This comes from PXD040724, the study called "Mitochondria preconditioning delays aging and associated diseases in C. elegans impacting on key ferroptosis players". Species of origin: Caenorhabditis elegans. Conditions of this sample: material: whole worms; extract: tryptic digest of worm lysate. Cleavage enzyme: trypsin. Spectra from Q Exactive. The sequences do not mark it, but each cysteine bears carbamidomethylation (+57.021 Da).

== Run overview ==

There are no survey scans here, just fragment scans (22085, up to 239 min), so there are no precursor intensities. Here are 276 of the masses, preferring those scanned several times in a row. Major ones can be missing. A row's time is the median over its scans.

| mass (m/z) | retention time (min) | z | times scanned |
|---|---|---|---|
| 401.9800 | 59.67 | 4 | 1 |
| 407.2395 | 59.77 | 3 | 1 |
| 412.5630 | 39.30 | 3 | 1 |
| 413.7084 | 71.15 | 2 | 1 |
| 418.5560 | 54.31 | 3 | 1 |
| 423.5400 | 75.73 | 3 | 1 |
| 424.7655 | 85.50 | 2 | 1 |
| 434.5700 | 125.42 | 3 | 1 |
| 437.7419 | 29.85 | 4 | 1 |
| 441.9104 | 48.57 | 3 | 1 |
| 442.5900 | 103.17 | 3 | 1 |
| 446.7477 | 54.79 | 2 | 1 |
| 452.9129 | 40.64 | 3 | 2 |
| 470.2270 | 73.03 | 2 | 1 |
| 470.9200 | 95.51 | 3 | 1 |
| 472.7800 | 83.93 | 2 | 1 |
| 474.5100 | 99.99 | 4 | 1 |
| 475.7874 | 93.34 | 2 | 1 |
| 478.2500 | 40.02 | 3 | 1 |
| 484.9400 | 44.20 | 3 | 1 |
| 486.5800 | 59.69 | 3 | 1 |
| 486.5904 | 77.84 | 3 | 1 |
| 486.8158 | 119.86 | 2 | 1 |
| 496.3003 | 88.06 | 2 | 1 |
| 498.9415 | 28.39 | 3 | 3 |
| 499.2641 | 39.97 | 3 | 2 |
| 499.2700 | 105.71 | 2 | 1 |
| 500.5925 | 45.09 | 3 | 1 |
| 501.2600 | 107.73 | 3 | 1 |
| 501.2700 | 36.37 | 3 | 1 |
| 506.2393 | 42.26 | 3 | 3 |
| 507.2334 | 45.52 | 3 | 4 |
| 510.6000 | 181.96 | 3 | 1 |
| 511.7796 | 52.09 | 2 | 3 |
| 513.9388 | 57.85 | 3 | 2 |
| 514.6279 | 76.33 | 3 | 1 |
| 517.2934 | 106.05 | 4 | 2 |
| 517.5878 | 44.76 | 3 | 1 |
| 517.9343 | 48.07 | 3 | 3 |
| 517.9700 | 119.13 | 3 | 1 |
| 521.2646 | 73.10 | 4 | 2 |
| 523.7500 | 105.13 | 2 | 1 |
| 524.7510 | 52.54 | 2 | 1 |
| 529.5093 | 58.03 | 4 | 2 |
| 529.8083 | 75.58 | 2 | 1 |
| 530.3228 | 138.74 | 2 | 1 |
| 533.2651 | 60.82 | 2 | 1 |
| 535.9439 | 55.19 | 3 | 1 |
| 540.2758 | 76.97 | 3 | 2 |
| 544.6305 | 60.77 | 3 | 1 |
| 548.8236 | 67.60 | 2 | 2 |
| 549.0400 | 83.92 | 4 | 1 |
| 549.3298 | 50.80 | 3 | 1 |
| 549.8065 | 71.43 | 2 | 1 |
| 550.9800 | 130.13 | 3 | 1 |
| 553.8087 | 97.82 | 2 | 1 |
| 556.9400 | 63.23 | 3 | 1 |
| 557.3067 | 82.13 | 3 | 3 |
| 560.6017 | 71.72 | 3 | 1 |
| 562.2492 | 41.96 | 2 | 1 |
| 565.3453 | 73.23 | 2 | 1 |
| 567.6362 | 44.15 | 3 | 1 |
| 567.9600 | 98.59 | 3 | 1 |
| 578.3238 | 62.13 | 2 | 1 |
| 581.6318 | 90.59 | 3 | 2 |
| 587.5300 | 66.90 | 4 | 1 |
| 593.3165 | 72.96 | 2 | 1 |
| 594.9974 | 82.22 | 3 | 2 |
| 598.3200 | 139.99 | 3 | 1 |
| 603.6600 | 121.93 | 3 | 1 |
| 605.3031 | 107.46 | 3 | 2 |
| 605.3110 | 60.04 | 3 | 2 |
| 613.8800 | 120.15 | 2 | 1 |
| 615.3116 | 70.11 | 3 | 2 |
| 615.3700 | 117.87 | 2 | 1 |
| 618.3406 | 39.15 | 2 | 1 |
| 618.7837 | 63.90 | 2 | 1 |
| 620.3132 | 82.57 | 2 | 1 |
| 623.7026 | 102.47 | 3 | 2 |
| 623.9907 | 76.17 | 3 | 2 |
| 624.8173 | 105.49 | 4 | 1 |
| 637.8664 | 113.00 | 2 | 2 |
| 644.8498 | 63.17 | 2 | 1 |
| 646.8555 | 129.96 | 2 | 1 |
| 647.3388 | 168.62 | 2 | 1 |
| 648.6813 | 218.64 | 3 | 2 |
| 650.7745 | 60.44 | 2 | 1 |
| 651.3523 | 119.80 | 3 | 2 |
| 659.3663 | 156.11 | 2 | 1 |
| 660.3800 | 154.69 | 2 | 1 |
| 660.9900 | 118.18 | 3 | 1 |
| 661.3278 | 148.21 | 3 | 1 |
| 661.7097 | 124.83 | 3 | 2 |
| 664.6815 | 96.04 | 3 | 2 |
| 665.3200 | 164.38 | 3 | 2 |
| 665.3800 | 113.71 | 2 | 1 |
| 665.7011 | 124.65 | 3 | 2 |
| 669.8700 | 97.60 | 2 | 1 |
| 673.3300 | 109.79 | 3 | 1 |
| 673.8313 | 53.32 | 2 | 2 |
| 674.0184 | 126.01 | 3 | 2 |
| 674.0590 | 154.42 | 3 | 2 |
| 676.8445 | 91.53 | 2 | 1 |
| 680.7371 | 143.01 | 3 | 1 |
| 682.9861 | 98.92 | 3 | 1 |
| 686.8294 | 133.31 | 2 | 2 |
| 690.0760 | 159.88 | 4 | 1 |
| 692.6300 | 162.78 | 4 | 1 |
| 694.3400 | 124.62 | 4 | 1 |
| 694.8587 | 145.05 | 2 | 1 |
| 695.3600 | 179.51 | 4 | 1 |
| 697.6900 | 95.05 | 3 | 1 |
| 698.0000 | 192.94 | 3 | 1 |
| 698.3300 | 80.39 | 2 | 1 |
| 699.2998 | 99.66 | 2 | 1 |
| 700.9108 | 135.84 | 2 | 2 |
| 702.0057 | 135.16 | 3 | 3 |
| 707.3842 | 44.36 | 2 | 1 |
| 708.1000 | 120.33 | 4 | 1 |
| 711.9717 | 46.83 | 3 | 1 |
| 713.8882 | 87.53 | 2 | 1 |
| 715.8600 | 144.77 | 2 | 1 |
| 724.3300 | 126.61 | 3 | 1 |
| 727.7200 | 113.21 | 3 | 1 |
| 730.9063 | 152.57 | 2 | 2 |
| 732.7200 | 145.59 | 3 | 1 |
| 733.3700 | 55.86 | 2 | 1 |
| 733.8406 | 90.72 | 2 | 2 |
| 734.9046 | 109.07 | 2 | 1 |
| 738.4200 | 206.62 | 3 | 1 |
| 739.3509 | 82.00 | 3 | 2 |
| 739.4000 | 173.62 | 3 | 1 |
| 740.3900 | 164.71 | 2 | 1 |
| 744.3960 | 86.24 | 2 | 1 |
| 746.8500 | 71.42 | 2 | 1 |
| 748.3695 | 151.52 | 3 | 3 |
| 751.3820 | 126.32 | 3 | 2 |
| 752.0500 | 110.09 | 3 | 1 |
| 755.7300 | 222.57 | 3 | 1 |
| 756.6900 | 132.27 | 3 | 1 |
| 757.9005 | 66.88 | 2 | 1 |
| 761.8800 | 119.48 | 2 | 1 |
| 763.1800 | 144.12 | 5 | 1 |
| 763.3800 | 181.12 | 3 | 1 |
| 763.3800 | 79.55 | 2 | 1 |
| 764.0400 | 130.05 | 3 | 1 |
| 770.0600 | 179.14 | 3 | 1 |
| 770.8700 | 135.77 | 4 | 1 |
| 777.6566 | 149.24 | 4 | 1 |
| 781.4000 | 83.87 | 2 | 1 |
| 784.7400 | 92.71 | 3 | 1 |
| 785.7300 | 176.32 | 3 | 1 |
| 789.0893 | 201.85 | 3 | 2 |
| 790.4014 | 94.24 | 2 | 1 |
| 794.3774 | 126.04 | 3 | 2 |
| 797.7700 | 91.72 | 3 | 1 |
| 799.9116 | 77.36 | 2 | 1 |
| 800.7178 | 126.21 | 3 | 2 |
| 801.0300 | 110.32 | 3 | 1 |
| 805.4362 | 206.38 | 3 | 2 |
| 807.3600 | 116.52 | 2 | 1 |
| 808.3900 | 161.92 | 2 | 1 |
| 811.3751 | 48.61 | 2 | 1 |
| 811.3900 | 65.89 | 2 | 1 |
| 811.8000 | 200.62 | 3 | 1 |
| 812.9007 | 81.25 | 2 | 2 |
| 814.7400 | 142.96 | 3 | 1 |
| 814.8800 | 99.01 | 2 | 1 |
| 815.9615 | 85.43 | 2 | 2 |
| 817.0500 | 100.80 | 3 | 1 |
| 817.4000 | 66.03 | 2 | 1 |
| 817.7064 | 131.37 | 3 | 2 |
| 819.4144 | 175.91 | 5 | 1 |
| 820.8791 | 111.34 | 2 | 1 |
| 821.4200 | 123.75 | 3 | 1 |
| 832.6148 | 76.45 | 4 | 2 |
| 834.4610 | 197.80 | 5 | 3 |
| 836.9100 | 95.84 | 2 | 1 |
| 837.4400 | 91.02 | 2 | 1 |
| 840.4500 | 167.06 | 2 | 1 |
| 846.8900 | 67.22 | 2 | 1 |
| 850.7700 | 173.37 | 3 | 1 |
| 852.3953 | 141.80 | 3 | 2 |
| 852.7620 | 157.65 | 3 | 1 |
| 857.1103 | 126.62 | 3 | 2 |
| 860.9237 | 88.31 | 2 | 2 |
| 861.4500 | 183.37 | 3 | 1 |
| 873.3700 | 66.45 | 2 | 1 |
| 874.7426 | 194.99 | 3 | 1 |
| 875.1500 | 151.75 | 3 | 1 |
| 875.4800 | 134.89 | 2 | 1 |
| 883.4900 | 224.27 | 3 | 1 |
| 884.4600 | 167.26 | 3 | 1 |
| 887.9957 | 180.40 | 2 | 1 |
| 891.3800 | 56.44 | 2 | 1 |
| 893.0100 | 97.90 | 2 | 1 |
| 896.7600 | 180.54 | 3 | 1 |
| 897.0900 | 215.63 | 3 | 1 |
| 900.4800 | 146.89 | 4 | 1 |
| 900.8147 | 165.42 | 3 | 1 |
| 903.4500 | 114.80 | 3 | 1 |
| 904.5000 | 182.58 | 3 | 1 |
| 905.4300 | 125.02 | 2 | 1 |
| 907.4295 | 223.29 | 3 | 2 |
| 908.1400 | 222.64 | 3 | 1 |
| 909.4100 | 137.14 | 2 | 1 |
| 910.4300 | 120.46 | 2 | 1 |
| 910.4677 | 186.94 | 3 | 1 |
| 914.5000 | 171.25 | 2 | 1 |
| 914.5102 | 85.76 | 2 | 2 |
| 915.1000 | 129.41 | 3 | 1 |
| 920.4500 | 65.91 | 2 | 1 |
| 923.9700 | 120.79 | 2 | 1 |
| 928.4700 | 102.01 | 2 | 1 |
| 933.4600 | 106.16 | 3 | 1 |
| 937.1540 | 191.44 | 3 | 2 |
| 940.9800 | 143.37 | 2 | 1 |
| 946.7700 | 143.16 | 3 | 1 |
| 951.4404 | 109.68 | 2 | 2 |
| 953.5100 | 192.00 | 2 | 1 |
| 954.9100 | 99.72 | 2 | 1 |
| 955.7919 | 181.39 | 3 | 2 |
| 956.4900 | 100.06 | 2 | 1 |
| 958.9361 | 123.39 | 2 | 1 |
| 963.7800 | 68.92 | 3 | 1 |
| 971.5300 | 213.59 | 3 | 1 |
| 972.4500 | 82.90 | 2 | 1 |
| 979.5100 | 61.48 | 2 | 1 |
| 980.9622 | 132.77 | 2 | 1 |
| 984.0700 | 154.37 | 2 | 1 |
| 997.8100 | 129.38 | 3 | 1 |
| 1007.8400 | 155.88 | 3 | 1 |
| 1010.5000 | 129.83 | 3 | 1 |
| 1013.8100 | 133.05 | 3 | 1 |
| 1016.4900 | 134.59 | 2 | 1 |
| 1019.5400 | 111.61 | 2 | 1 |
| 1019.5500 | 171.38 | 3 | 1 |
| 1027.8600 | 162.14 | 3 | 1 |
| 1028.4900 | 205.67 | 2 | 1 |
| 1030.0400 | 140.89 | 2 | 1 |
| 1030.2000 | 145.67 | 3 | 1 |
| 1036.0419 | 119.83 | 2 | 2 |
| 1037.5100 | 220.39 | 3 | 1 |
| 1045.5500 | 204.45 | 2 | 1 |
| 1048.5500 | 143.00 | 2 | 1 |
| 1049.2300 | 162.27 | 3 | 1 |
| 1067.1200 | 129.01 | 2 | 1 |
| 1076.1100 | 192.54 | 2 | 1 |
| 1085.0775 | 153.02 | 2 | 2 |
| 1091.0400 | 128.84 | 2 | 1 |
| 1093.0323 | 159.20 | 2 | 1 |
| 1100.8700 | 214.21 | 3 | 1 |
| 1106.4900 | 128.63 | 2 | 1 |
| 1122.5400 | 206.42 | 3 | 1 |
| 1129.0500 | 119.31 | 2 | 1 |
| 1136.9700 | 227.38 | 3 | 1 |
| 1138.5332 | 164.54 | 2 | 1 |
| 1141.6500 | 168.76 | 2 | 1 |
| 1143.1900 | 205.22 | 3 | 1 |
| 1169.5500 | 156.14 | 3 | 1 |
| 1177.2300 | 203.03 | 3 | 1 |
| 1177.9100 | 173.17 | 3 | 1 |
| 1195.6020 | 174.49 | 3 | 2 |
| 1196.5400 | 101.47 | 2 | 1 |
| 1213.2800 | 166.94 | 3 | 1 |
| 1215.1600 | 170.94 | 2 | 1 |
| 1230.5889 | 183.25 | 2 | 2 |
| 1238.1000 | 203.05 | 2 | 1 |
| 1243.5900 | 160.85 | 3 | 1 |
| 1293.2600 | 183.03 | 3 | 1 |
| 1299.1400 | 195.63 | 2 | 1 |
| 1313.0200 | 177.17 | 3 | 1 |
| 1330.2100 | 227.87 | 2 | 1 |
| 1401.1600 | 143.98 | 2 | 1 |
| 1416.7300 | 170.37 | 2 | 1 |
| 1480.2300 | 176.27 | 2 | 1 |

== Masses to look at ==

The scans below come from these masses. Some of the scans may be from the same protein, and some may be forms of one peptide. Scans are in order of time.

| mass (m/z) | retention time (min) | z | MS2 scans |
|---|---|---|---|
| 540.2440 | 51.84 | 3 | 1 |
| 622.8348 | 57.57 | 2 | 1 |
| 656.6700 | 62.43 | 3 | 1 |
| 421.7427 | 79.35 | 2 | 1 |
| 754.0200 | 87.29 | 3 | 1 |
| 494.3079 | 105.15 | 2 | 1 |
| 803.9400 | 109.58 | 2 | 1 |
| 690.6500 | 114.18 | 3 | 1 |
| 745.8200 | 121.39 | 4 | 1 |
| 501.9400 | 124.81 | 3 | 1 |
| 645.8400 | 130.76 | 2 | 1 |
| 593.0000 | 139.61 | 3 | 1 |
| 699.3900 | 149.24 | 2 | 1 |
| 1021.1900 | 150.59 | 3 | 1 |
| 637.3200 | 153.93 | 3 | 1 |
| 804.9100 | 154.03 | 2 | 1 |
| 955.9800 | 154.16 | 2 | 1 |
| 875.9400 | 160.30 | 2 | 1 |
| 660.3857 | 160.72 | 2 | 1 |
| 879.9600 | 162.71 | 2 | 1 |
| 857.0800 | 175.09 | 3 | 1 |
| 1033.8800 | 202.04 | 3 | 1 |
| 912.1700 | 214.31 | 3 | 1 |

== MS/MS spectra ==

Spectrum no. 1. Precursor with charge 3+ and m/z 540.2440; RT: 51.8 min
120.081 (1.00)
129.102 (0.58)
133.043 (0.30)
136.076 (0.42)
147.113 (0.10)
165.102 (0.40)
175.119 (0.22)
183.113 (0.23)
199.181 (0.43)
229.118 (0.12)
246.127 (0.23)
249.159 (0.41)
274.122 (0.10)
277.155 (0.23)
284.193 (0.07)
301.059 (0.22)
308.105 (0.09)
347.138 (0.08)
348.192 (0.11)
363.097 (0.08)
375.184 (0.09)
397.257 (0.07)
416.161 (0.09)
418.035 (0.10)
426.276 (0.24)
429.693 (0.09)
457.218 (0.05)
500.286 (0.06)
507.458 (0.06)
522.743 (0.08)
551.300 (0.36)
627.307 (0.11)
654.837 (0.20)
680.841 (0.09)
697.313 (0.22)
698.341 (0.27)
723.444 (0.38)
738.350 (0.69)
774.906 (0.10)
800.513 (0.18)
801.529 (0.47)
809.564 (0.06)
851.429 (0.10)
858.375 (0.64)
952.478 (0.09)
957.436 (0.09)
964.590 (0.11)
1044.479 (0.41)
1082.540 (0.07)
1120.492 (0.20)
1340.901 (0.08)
Rank 1: LDSCVSVCADDHIK [99%]
Source protein: FAM161 homolog famh-136 (famh-136, P30629)
Fragment assignments:
129.102 y1-H2O
133.043 imm(C(cam))
147.113 y1
229.118 b2
397.257 y3
429.693 y7²⁺
522.743 y9²⁺
627.307 y5
698.341 y6
858.375 y7
957.436 y8
1044.479 y9

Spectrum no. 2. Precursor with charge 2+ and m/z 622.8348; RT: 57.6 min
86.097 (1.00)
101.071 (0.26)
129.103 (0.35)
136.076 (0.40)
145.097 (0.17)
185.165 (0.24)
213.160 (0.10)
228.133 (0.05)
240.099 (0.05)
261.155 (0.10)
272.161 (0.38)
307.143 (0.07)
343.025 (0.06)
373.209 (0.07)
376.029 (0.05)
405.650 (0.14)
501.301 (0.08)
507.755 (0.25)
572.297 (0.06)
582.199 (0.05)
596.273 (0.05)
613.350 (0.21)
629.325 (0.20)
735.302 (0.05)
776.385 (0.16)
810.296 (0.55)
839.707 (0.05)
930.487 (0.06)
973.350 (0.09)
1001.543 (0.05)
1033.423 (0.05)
Rank 1: LVQQFGPDVNK [99%]
Source protein: FAM161 homolog famh-136 (famh-136, P30629)
Fragment assignments:
86.097 imm(L/I)
101.071 imm(Q)
129.103 y1-H2O
185.165 a2
213.160 b2
261.155 y2
507.755 y9-H2O²⁺
572.297 y5
629.325 y6
776.385 y7
Another precursor seems to contribute: TGIYPMCDCK/2 at m/z 622.76, with b3 272.161, y2 307.143, y4 582.199, y6 810.296, y7 973.350

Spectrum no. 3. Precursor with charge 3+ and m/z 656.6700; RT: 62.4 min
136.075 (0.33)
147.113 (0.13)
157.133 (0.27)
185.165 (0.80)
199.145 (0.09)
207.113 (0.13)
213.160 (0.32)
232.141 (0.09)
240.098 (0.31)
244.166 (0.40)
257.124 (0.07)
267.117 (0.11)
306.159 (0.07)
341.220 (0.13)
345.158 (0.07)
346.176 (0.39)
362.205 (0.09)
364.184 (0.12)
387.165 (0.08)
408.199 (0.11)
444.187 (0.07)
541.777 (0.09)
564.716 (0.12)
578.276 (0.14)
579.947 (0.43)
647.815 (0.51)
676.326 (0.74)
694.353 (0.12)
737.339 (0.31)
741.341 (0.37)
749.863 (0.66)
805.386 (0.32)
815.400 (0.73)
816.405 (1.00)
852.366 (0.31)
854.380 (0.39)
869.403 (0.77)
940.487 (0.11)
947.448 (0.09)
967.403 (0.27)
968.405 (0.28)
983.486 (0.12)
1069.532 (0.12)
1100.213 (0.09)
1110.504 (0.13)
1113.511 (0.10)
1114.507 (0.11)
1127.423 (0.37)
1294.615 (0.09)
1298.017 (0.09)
Rank 1: LVQQFGPDVNKYSESQK via the M+1 peak [98%]
Source protein: FAM161 homolog famh-136 (famh-136, P30629)
Fragment assignments:
136.075 imm(Y)
147.113 y1
185.165 a2
213.160 b2
257.124 internal-QQ
341.220 b3
362.205 y3
541.777 y9²⁺
578.276 y5
647.815 y11²⁺
676.326 y12²⁺
741.341 y6
749.863 y13²⁺
805.386 y14-NH3²⁺
869.403 y15-NH3²⁺
983.486 y8
1294.615 y11

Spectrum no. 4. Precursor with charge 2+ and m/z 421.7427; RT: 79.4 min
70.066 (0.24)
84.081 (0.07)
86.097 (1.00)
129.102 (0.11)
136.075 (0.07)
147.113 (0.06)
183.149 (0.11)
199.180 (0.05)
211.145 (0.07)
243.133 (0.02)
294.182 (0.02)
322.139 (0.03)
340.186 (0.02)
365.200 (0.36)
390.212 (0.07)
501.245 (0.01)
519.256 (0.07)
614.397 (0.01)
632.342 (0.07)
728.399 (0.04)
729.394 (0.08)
Rank 1: LPLEWGK [99%]
Source protein: Arginase (argn-1, A0A1X7RC97)
Fragment assignments:
70.066 imm(P)
84.081 imm(K-NH3)
86.097 imm(L/I)
129.102 y1-H2O
147.113 y1
183.149 a2
211.145 b2
243.133 internal-LE
340.186 internal-PLE
365.200 y6²⁺
390.212 y3
501.245 y4-H2O
519.256 y4
632.342 y5
729.394 y6

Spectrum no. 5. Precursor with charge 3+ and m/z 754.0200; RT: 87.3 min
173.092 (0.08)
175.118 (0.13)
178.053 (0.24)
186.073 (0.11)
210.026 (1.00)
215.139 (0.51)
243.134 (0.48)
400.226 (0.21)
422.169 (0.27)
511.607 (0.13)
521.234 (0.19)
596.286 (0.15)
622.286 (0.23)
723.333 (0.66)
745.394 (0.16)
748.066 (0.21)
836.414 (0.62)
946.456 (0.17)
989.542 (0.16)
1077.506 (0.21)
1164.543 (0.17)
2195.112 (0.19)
Rank 1: none found

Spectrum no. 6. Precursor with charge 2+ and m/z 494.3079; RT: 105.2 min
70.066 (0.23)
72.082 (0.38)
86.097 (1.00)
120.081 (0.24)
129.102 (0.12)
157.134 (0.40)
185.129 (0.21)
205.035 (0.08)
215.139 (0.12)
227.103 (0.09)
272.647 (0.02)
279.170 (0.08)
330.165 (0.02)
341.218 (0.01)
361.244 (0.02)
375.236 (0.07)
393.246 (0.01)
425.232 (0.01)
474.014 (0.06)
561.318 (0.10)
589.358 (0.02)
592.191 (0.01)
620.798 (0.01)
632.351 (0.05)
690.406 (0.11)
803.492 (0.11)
Rank 1: ALLTIDLTK [99%]
Source protein: Arginase (argn-1, A0A1X7RC97)
Fragment assignments:
86.097 imm(L/I)
129.102 y1-H2O
157.134 a2
185.129 b2
215.139 internal-LT
330.165 internal-TID
361.244 y3
393.246 y7-H2O²⁺
589.358 y5
690.406 y6
803.492 y7

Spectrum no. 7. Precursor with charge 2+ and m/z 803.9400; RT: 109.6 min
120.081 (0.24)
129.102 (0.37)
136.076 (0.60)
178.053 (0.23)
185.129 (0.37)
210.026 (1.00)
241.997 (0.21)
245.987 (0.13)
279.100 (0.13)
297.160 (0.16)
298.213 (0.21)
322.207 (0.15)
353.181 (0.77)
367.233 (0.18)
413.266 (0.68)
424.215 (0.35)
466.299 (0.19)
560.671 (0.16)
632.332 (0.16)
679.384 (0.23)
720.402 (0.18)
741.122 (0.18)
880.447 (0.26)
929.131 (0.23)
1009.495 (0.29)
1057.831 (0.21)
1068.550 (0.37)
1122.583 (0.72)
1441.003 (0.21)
Rank 1: ALISVLETFQNDKK via the M+1 peak [90%]
Source protein: serine--tRNA ligase (sars-2, G5EF77)
Fragment assignments:
120.081 imm(F)
129.102 y1-H2O
185.129 b2
298.213 b3
367.233 b4-H2O
466.299 b5-H2O
632.332 y5
880.447 y7
1009.495 y8
1122.583 y9

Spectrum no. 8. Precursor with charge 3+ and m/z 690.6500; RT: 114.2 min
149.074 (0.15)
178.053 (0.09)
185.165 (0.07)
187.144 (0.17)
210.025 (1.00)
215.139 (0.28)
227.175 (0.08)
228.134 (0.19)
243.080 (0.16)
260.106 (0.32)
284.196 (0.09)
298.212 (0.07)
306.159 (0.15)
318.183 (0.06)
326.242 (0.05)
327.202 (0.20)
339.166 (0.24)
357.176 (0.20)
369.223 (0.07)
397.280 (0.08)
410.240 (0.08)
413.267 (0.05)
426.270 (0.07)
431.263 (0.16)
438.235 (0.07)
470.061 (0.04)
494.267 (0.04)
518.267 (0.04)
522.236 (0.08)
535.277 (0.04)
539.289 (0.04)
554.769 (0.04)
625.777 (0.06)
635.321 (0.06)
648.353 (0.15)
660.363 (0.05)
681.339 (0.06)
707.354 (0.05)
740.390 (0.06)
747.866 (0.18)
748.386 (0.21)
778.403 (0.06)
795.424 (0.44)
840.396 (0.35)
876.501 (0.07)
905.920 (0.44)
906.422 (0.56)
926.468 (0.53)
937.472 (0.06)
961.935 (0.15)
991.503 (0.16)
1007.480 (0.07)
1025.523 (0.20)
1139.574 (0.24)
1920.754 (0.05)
Rank 1: MQMGEGGDSSVDKLISEMR [90%]
Source protein: Signal recognition particle subunit SRP68 (srpa-68, Q20822)
Fragment assignments:
243.080 b2-NH3
260.106 b2
306.159 y2
522.236 y4
635.321 y5
681.339 y12-H2O²⁺
840.396 y16²⁺
876.501 y7
905.920 y17²⁺
906.422 y17²⁺ M+1
Another precursor seems to contribute: ELNVMFIETSAK/2 at m/z 691.36, with b3 357.176, y6 648.353, y7 795.424, y8 926.468, y10 1139.574

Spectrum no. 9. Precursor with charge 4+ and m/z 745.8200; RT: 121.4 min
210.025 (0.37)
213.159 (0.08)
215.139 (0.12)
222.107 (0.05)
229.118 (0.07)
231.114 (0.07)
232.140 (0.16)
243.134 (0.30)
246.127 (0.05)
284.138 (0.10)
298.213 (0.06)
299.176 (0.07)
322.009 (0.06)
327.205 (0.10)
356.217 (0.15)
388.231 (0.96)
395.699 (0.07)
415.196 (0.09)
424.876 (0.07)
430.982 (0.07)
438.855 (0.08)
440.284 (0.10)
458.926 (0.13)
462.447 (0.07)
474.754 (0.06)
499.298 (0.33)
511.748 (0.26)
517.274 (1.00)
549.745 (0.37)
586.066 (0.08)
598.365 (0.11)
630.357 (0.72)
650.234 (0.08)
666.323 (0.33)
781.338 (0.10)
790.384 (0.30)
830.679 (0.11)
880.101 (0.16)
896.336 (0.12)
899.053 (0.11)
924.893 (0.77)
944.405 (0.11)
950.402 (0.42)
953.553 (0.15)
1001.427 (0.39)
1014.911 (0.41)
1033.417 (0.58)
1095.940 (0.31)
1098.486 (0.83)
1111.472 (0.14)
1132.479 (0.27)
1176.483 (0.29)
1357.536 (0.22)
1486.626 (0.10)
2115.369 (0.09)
Rank 1: MGVFGHMSGEVPWAHCDEYCLEGVGR [90%]
Source protein: Kynureninase (kynu-1, Q18026)
Fragment assignments:
215.139 internal-LE-CO
229.118 internal-EV
232.140 y2
243.134 internal-LE
284.138 internal-PW
388.231 y4
395.699 y7²⁺
517.274 y5
630.357 y6
790.384 y7
924.893 y15²⁺
950.402 y25³⁺
1033.417 b10
1095.940 b19²⁺
1132.479 b11
1176.483 y20²⁺
1357.536 y11

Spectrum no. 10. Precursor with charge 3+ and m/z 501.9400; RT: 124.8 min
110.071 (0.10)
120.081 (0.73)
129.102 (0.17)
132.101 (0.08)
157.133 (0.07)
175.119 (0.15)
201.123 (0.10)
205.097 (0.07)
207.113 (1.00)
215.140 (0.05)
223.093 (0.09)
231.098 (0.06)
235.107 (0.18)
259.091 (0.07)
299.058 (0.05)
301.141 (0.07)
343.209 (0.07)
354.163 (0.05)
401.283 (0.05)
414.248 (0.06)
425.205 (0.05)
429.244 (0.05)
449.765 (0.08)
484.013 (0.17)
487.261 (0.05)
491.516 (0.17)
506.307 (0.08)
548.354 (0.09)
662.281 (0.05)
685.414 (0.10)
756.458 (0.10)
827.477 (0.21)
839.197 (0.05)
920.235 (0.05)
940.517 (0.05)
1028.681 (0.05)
Rank 1: SFEELAAAHFLIR [90%]
Source protein: DNA-directed RNA polymerase III subunit RPC3 (let-611, Q8IG67)
Fragment assignments:
110.071 imm(H)
120.081 imm(F)
175.119 y1
207.113 a2
231.098 internal-EE-CO
235.107 b2
259.091 internal-EE
343.209 y5²⁺
401.283 y3
414.248 y7²⁺
449.765 y8²⁺
506.307 y9²⁺
548.354 y4
685.414 y5
756.458 y6
827.477 y7

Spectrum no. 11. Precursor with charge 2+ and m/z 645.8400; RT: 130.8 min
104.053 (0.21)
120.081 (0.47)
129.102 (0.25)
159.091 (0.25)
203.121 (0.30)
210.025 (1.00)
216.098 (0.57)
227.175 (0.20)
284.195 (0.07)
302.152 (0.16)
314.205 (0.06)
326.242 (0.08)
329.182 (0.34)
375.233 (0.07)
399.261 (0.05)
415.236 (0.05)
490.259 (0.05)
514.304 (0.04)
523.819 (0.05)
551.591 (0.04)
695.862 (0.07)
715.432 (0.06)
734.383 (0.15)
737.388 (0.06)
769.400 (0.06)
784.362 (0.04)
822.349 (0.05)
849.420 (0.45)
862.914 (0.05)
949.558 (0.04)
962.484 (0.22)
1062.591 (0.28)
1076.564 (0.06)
Rank 1: TNLIDMIDVTR [99%]
Source protein: Septin (unc-59, Q9U334)
Fragment assignments:
104.053 imm(M)
216.098 b2
329.182 b3
375.233 y3
490.259 y4
734.383 y6
849.420 y7
962.484 y8

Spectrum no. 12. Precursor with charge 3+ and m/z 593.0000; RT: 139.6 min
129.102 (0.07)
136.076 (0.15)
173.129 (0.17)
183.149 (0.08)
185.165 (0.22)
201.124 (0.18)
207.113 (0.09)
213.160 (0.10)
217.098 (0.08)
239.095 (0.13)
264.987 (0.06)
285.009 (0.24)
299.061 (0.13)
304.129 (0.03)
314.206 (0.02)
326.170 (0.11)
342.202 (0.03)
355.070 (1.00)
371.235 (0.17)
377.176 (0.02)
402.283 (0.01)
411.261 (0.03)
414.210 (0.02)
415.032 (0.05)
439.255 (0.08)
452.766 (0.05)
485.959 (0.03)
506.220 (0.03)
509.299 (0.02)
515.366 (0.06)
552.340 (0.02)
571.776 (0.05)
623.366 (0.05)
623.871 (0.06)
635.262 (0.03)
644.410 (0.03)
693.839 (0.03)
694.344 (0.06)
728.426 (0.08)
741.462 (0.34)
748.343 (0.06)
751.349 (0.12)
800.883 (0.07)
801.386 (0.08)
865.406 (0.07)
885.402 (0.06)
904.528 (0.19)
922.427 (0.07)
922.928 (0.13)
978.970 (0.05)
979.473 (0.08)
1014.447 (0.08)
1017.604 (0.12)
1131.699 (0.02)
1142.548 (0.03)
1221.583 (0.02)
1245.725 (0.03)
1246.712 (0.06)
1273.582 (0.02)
Rank 1: FSSPIDIIYPELVKR [99%]
Source protein: Kynureninase (kynu-1, Q18026)
Fragment assignments:
136.076 imm(Y)
207.113 a2
217.098 b2-H2O
304.129 b3-H2O
326.170 internal-PID
342.202 internal-IDI
371.235 y6²⁺
402.283 y3
439.255 internal-PIDI
452.766 y7²⁺
485.959 y12³⁺
515.366 y4
552.340 internal-PIDII
623.366 y10²⁺
623.871 y10²⁺ M+1
644.410 y5
728.426 y12²⁺
741.462 y6
904.528 y7
1017.604 y8
1245.725 y10

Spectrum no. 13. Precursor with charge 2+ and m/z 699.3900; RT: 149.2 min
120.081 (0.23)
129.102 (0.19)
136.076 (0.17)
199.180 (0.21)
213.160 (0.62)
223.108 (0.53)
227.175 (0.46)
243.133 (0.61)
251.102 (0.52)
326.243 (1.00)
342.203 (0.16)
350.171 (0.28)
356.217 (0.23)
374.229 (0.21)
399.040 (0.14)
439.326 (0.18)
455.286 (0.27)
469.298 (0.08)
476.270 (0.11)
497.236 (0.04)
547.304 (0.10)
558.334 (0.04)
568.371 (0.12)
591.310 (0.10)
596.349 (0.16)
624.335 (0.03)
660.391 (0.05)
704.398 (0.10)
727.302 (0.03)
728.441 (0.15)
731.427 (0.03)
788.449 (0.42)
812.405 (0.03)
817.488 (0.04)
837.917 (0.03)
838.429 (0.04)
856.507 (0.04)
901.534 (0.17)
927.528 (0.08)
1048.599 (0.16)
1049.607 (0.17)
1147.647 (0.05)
Rank 1: SYVFLGALASLEK [99%]
Source protein: serine--tRNA ligase (sars-2, G5EF77)
Fragment assignments:
120.081 imm(F)
129.102 y1-H2O
136.076 imm(Y)
223.108 a2
251.102 b2
350.171 b3
476.270 y4
497.236 b4
547.304 y5
660.391 y6
731.427 y7
788.449 y8
901.534 y9
1048.599 y10
1049.607 y10 M+1

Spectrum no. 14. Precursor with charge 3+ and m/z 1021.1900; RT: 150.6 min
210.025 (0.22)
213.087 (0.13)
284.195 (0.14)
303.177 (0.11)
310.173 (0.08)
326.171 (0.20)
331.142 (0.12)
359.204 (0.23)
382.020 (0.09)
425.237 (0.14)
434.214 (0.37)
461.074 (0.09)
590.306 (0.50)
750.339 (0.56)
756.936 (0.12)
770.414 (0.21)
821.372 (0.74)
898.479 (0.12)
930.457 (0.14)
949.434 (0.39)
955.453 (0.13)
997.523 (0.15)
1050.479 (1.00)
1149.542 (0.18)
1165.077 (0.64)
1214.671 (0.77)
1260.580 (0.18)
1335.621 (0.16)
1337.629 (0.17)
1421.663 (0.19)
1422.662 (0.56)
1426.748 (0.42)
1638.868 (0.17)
Rank 1: VCALGFRPITVPDIVSGEVTQACGVMQR via the M+1 peak [99%]
Source protein: serine--tRNA ligase (sars-2, G5EF77)
Fragment assignments:
213.087 internal-PD
303.177 y2
326.171 internal-PDI
331.142 b3
425.237 internal-VPDI
434.214 y3
590.306 y5
750.339 y6
770.414 b14²⁺
821.372 y7
949.434 y8
997.523 b9-NH3
1050.479 y9
1149.542 y10
1214.671 b11
1260.580 y11-H2O
1335.621 y12
1422.662 y13
1426.748 b13

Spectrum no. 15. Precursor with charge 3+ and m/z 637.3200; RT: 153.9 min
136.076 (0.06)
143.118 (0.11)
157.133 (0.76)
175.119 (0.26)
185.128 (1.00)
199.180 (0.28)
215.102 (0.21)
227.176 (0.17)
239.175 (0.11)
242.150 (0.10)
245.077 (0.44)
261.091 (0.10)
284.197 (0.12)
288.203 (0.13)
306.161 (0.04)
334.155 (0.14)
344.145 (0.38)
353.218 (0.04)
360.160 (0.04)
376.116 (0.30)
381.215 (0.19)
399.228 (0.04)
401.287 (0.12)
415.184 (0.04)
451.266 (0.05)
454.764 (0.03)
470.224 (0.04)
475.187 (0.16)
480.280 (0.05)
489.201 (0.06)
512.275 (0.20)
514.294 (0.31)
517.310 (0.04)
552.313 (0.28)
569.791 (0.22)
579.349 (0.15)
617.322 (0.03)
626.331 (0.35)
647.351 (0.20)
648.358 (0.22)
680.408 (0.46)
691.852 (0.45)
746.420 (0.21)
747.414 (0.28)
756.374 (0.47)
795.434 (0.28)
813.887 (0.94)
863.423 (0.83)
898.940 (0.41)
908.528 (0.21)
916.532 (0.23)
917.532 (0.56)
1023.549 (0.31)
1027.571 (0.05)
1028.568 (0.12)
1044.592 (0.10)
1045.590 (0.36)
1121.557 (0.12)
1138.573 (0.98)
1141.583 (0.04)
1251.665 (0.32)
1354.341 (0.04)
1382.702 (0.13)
Rank 1: LAVDEMIDDLDKTYLR [90%]
Source protein: FAM161 homolog famh-136 (famh-136, P30629)
Fragment assignments:
136.076 imm(Y)
157.133 a2
175.119 y1
185.128 b2
215.102 internal-VD
245.077 internal-DE
261.091 internal-EM
284.197 b3
288.203 y2
344.145 internal-VDE
360.160 internal-MID
376.116 internal-DEM
381.215 b4-H2O
399.228 b4
415.184 internal-AVDE
451.266 y3
454.764 y7²⁺
475.187 internal-VDEM
489.201 internal-DEMI
512.275 y8²⁺
552.313 y4
569.791 y9²⁺
617.322 y10-H2O²⁺
626.331 y10²⁺
680.408 y5
691.852 y11²⁺
756.374 y12²⁺
795.434 y6
813.887 y13²⁺
863.423 y14²⁺
898.940 y15²⁺
908.528 y7
1023.549 y8
1121.557 y9-NH3
1138.573 y9
1251.665 y10
1382.702 y11
Another precursor seems to contribute: ILQGLVMDILR/2 at m/z 635.88, with b2 227.176, y3 401.287, y5 647.351, y6 746.420, y8 916.532, y9 1044.592

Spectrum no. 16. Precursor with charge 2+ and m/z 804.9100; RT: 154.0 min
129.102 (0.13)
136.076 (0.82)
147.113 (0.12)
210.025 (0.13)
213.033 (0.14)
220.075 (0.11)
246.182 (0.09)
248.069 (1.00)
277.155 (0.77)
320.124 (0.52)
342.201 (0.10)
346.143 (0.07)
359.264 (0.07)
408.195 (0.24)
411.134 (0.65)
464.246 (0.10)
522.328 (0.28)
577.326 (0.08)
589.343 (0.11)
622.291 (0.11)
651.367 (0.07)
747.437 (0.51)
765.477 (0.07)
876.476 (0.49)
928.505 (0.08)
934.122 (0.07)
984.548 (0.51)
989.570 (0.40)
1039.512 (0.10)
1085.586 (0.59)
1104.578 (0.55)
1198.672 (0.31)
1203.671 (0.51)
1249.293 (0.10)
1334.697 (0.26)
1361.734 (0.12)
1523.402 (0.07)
Rank 1: SCYLTGYLEYLVK [90%]
Source protein: Kynureninase (kynu-1, Q18026)
Fragment assignments:
129.102 y1-H2O
136.076 imm(Y)
147.113 y1
220.075 a2
246.182 y2
248.069 b2
277.155 internal-YL
359.264 y3
411.134 b3
522.328 y4
651.367 y5
1085.586 y9
1198.672 y10
1361.734 y11

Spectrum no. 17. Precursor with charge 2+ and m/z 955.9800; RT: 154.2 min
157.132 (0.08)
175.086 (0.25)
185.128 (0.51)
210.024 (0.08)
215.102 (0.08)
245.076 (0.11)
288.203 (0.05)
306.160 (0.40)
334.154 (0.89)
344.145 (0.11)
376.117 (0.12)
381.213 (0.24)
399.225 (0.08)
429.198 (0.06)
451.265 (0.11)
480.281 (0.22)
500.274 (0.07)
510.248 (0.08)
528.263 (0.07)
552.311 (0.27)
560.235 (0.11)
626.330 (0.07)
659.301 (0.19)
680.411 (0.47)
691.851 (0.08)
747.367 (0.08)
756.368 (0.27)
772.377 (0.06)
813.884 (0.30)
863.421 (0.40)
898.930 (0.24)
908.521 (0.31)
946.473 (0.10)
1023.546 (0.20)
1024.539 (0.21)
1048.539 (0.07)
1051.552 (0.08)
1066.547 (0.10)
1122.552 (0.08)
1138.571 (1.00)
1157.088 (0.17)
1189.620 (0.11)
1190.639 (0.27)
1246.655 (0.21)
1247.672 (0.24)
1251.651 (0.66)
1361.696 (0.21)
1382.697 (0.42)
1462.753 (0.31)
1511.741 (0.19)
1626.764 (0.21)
Rank 1: LAVDEMIDDLDKTYLR via the M+1 peak [99%]
Source protein: FAM161 homolog famh-136 (famh-136, P30629)
Fragment assignments:
157.132 a2
185.128 b2
215.102 internal-VD
245.076 internal-DE
288.203 y2
344.145 internal-VDE
376.117 internal-DEM
381.213 b4-H2O
399.225 b4
451.265 y3
500.274 a5
510.248 b5-H2O
528.263 b5
552.311 y4
626.330 y10²⁺
659.301 b6
680.411 y5
691.851 y11²⁺
747.367 y12-H2O²⁺
756.368 y12²⁺
813.884 y13²⁺
863.421 y14²⁺
898.930 y15²⁺
908.521 y7
946.473 prec-H2O²⁺
1023.546 y8
1138.571 y9
1251.651 y10
1382.697 y11
1511.741 y12
1626.764 y13

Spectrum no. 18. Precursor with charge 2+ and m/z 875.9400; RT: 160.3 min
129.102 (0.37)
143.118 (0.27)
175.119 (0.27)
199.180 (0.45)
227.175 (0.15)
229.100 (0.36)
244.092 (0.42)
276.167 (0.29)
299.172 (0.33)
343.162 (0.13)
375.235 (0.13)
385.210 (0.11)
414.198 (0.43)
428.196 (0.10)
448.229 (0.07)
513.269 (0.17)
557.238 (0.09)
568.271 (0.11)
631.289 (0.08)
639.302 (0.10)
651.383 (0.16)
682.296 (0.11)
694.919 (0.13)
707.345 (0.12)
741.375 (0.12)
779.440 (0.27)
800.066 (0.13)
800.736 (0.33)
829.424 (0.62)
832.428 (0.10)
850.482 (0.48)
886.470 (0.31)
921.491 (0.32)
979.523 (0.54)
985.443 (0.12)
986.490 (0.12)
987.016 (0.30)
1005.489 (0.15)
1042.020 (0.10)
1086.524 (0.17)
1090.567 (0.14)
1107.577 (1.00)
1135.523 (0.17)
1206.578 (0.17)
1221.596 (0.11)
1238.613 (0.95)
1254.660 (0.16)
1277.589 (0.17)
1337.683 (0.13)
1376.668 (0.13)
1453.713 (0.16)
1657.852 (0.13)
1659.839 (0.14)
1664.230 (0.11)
Rank 1: GIQDVMQEAQYLVTR [99%]
Source protein: Arginase (argn-1, A0A1X7RC97)
Fragment assignments:
143.118 a2
175.119 y1
244.092 internal-QD
276.167 y2
299.172 b3
343.162 internal-QDV
375.235 y3
414.198 b4
513.269 b5
651.383 y5
779.440 y6
850.482 y7
979.523 y8
1090.567 y9-NH3
1107.577 y9
1221.596 y10-NH3
1238.613 y10
1337.683 y11
1376.668 b12

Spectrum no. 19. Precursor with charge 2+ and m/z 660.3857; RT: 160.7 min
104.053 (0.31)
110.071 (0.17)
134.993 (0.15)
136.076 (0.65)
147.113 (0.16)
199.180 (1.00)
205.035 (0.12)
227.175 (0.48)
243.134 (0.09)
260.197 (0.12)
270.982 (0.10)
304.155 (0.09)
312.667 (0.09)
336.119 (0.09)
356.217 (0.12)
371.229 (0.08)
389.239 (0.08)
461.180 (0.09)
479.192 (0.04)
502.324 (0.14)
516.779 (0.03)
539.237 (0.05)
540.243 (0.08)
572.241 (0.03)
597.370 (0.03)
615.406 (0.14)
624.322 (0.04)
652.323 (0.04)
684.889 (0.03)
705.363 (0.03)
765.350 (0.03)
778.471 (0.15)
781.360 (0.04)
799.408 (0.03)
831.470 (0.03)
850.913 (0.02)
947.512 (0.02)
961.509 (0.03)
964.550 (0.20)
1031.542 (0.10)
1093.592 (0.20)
Rank 1: LLEWYLLEIK [99%]
Source protein: Peptidase M3A/M3B catalytic domain-containing protein (eelo-2, O62512)
Fragment assignments:
136.076 imm(Y)
147.113 y1
199.180 a2
227.175 b2
243.134 internal-LE
260.197 y2
356.217 b3
371.229 y3-H2O
389.239 y3
461.180 internal-EWY-H2O
479.192 internal-EWY
502.324 y4
615.406 y5
705.363 b5
778.471 y6
964.550 y7
1093.592 y8

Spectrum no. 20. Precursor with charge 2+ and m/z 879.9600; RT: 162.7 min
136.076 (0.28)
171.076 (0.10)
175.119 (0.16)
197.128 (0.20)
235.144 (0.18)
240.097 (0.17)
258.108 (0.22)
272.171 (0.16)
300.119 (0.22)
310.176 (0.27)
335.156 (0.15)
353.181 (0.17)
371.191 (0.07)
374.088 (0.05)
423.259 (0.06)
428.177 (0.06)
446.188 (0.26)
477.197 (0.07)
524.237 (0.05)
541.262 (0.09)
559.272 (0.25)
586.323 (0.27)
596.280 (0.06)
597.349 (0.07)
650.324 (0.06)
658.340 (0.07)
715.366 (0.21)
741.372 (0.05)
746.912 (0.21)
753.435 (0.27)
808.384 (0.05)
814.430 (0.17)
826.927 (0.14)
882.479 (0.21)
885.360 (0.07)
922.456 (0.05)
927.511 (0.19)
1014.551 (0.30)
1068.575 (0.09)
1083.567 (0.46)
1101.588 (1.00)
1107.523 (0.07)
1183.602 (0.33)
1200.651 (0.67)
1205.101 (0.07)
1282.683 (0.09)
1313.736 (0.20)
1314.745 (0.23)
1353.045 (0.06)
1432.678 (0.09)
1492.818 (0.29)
Rank 1: TSEQLVSSLVEYIYK [99%]
Source protein: Arginase (argn-1, A0A1X7RC97)
Fragment assignments:
136.076 imm(Y)
171.076 b2-H2O
240.097 internal-EQ-H2O
258.108 internal-EQ
300.119 b3-H2O
310.176 y2
353.181 internal-EQL-H2O
371.191 internal-EQL
423.259 y3
428.177 b4-H2O
446.188 b4
541.262 b5-H2O
559.272 b5
586.323 y4
658.340 b6
715.366 y5
814.430 y6
927.511 y7
1014.551 y8
1083.567 y9-H2O
1101.588 y9
1200.651 y10
1313.736 y11
1314.745 y11 M+1

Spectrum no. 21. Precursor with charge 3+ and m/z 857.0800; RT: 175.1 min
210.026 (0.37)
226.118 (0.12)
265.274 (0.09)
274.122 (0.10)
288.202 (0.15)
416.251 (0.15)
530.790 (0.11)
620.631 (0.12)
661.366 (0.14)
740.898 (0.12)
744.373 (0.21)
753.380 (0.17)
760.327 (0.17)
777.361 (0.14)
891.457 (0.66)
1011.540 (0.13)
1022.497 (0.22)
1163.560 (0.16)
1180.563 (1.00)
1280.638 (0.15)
Rank 1: LCEFNIAESPGAVGTMTELMELR via the M+1 peak [90%]
Source protein: Signal recognition particle subunit SRP68 (srpa-68, Q20822)
Fragment assignments:
226.118 internal-PGA
274.122 b2
288.202 y2
661.366 y5
760.327 b6-NH3
777.361 b6
891.457 y7
1022.497 y8
1180.563 y10

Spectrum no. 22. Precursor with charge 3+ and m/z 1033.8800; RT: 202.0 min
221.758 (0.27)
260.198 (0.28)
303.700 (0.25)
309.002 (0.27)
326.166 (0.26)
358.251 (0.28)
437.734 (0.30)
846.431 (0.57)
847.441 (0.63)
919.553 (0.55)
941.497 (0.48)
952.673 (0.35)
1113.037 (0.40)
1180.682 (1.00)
Rank 1: KFENVVEPLLTEEYEVNFAFQTLVLK [60%] / something else [40%]
Source protein: Peptidase M3A/M3B catalytic domain-containing protein (eelo-2, O62512), if the peptide is right
Fragment assignments:
260.198 y2
846.431 b7
919.553 y8
1180.682 y10

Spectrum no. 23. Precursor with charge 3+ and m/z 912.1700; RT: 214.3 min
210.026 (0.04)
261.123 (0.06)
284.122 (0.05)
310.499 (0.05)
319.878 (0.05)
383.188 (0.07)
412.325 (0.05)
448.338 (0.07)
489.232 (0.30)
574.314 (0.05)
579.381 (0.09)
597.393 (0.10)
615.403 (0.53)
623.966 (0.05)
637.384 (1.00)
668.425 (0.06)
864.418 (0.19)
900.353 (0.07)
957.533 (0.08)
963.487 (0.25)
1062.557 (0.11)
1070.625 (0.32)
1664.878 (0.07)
Rank 1: unidentified

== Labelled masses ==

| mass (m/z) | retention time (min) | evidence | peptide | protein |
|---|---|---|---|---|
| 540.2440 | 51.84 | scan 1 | LDSCVSVCADDHIK | famh-136 |
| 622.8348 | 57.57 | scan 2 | LVQQFGPDVNK | famh-136 |
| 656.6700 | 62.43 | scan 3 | LVQQFGPDVNKYSESQK via the M+1 peak | famh-136 |
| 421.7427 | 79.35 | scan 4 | LPLEWGK | argn-1 |
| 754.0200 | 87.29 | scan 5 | unknown | - |
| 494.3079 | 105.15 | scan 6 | ALLTIDLTK | argn-1 |
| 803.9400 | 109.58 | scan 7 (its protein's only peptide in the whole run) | ALISVLETFQNDKK via the M+1 peak | sars-2 (rests on one peptide) |
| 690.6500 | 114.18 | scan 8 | MQMGEGGDSSVDKLISEMR | srpa-68 |
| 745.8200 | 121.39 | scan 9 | MGVFGHMSGEVPWAHCDEYCLEGVGR | kynu-1 |
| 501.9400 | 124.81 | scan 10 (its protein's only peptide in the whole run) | SFEELAAAHFLIR | let-611 (rests on one peptide) |
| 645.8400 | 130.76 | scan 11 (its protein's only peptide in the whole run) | TNLIDMIDVTR | unc-59 (rests on one peptide) |
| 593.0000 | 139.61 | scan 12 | FSSPIDIIYPELVKR | kynu-1 |
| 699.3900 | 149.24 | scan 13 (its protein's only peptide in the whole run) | SYVFLGALASLEK | sars-2 (rests on one peptide) |
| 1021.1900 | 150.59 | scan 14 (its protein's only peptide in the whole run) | VCALGFRPITVPDIVSGEVTQACGVMQR via the M+1 peak | sars-2 (rests on one peptide) |
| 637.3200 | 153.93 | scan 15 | LAVDEMIDDLDKTYLR | famh-136 |
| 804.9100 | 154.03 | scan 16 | SCYLTGYLEYLVK | kynu-1 |
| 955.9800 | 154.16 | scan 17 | LAVDEMIDDLDKTYLR via the M+1 peak | famh-136 |
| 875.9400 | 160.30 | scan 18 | GIQDVMQEAQYLVTR | argn-1 |
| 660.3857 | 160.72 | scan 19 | LLEWYLLEIK | eelo-2 |
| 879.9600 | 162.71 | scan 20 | TSEQLVSSLVEYIYK | argn-1 |
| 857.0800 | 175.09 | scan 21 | LCEFNIAESPGAVGTMTELMELR via the M+1 peak | srpa-68 |
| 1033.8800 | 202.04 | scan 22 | KFENVVEPLLTEEYEVNFAFQTLVLK (uncertain) | eelo-2, if the peptide is right |
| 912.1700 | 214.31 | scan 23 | unknown | - |

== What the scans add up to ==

- Scans 1, 2, 3, 15 and 17: 4 peptides of FAM161 homolog famh-136 (famh-136, P30629). These scans cover residues 15-30, 94-110 and 117-130 of its 143 residues.
- Scans 4, 6, 18 and 20: 4 peptides of Arginase (argn-1, A0A1X7RC97). These scans cover residues 48-54, 205-219, 257-265 and 284-298 of its 327 residues.
- Scans 7, 13 and 14: 3 peptides of serine--tRNA ligase (sars-2, G5EF77). These scans cover residues 170-182, 192-219 and 399-412 of its 441 residues.
- Scans 8 and 21: 2 peptides of Signal recognition particle subunit SRP68 (srpa-68, Q20822). These scans cover residues 217-258 of its 622 residues.
- Scans 9, 12 and 16: 3 peptides of Kynureninase (kynu-1, Q18026). These scans cover residues 110-135, 374-386 and 421-435 of its 478 residues.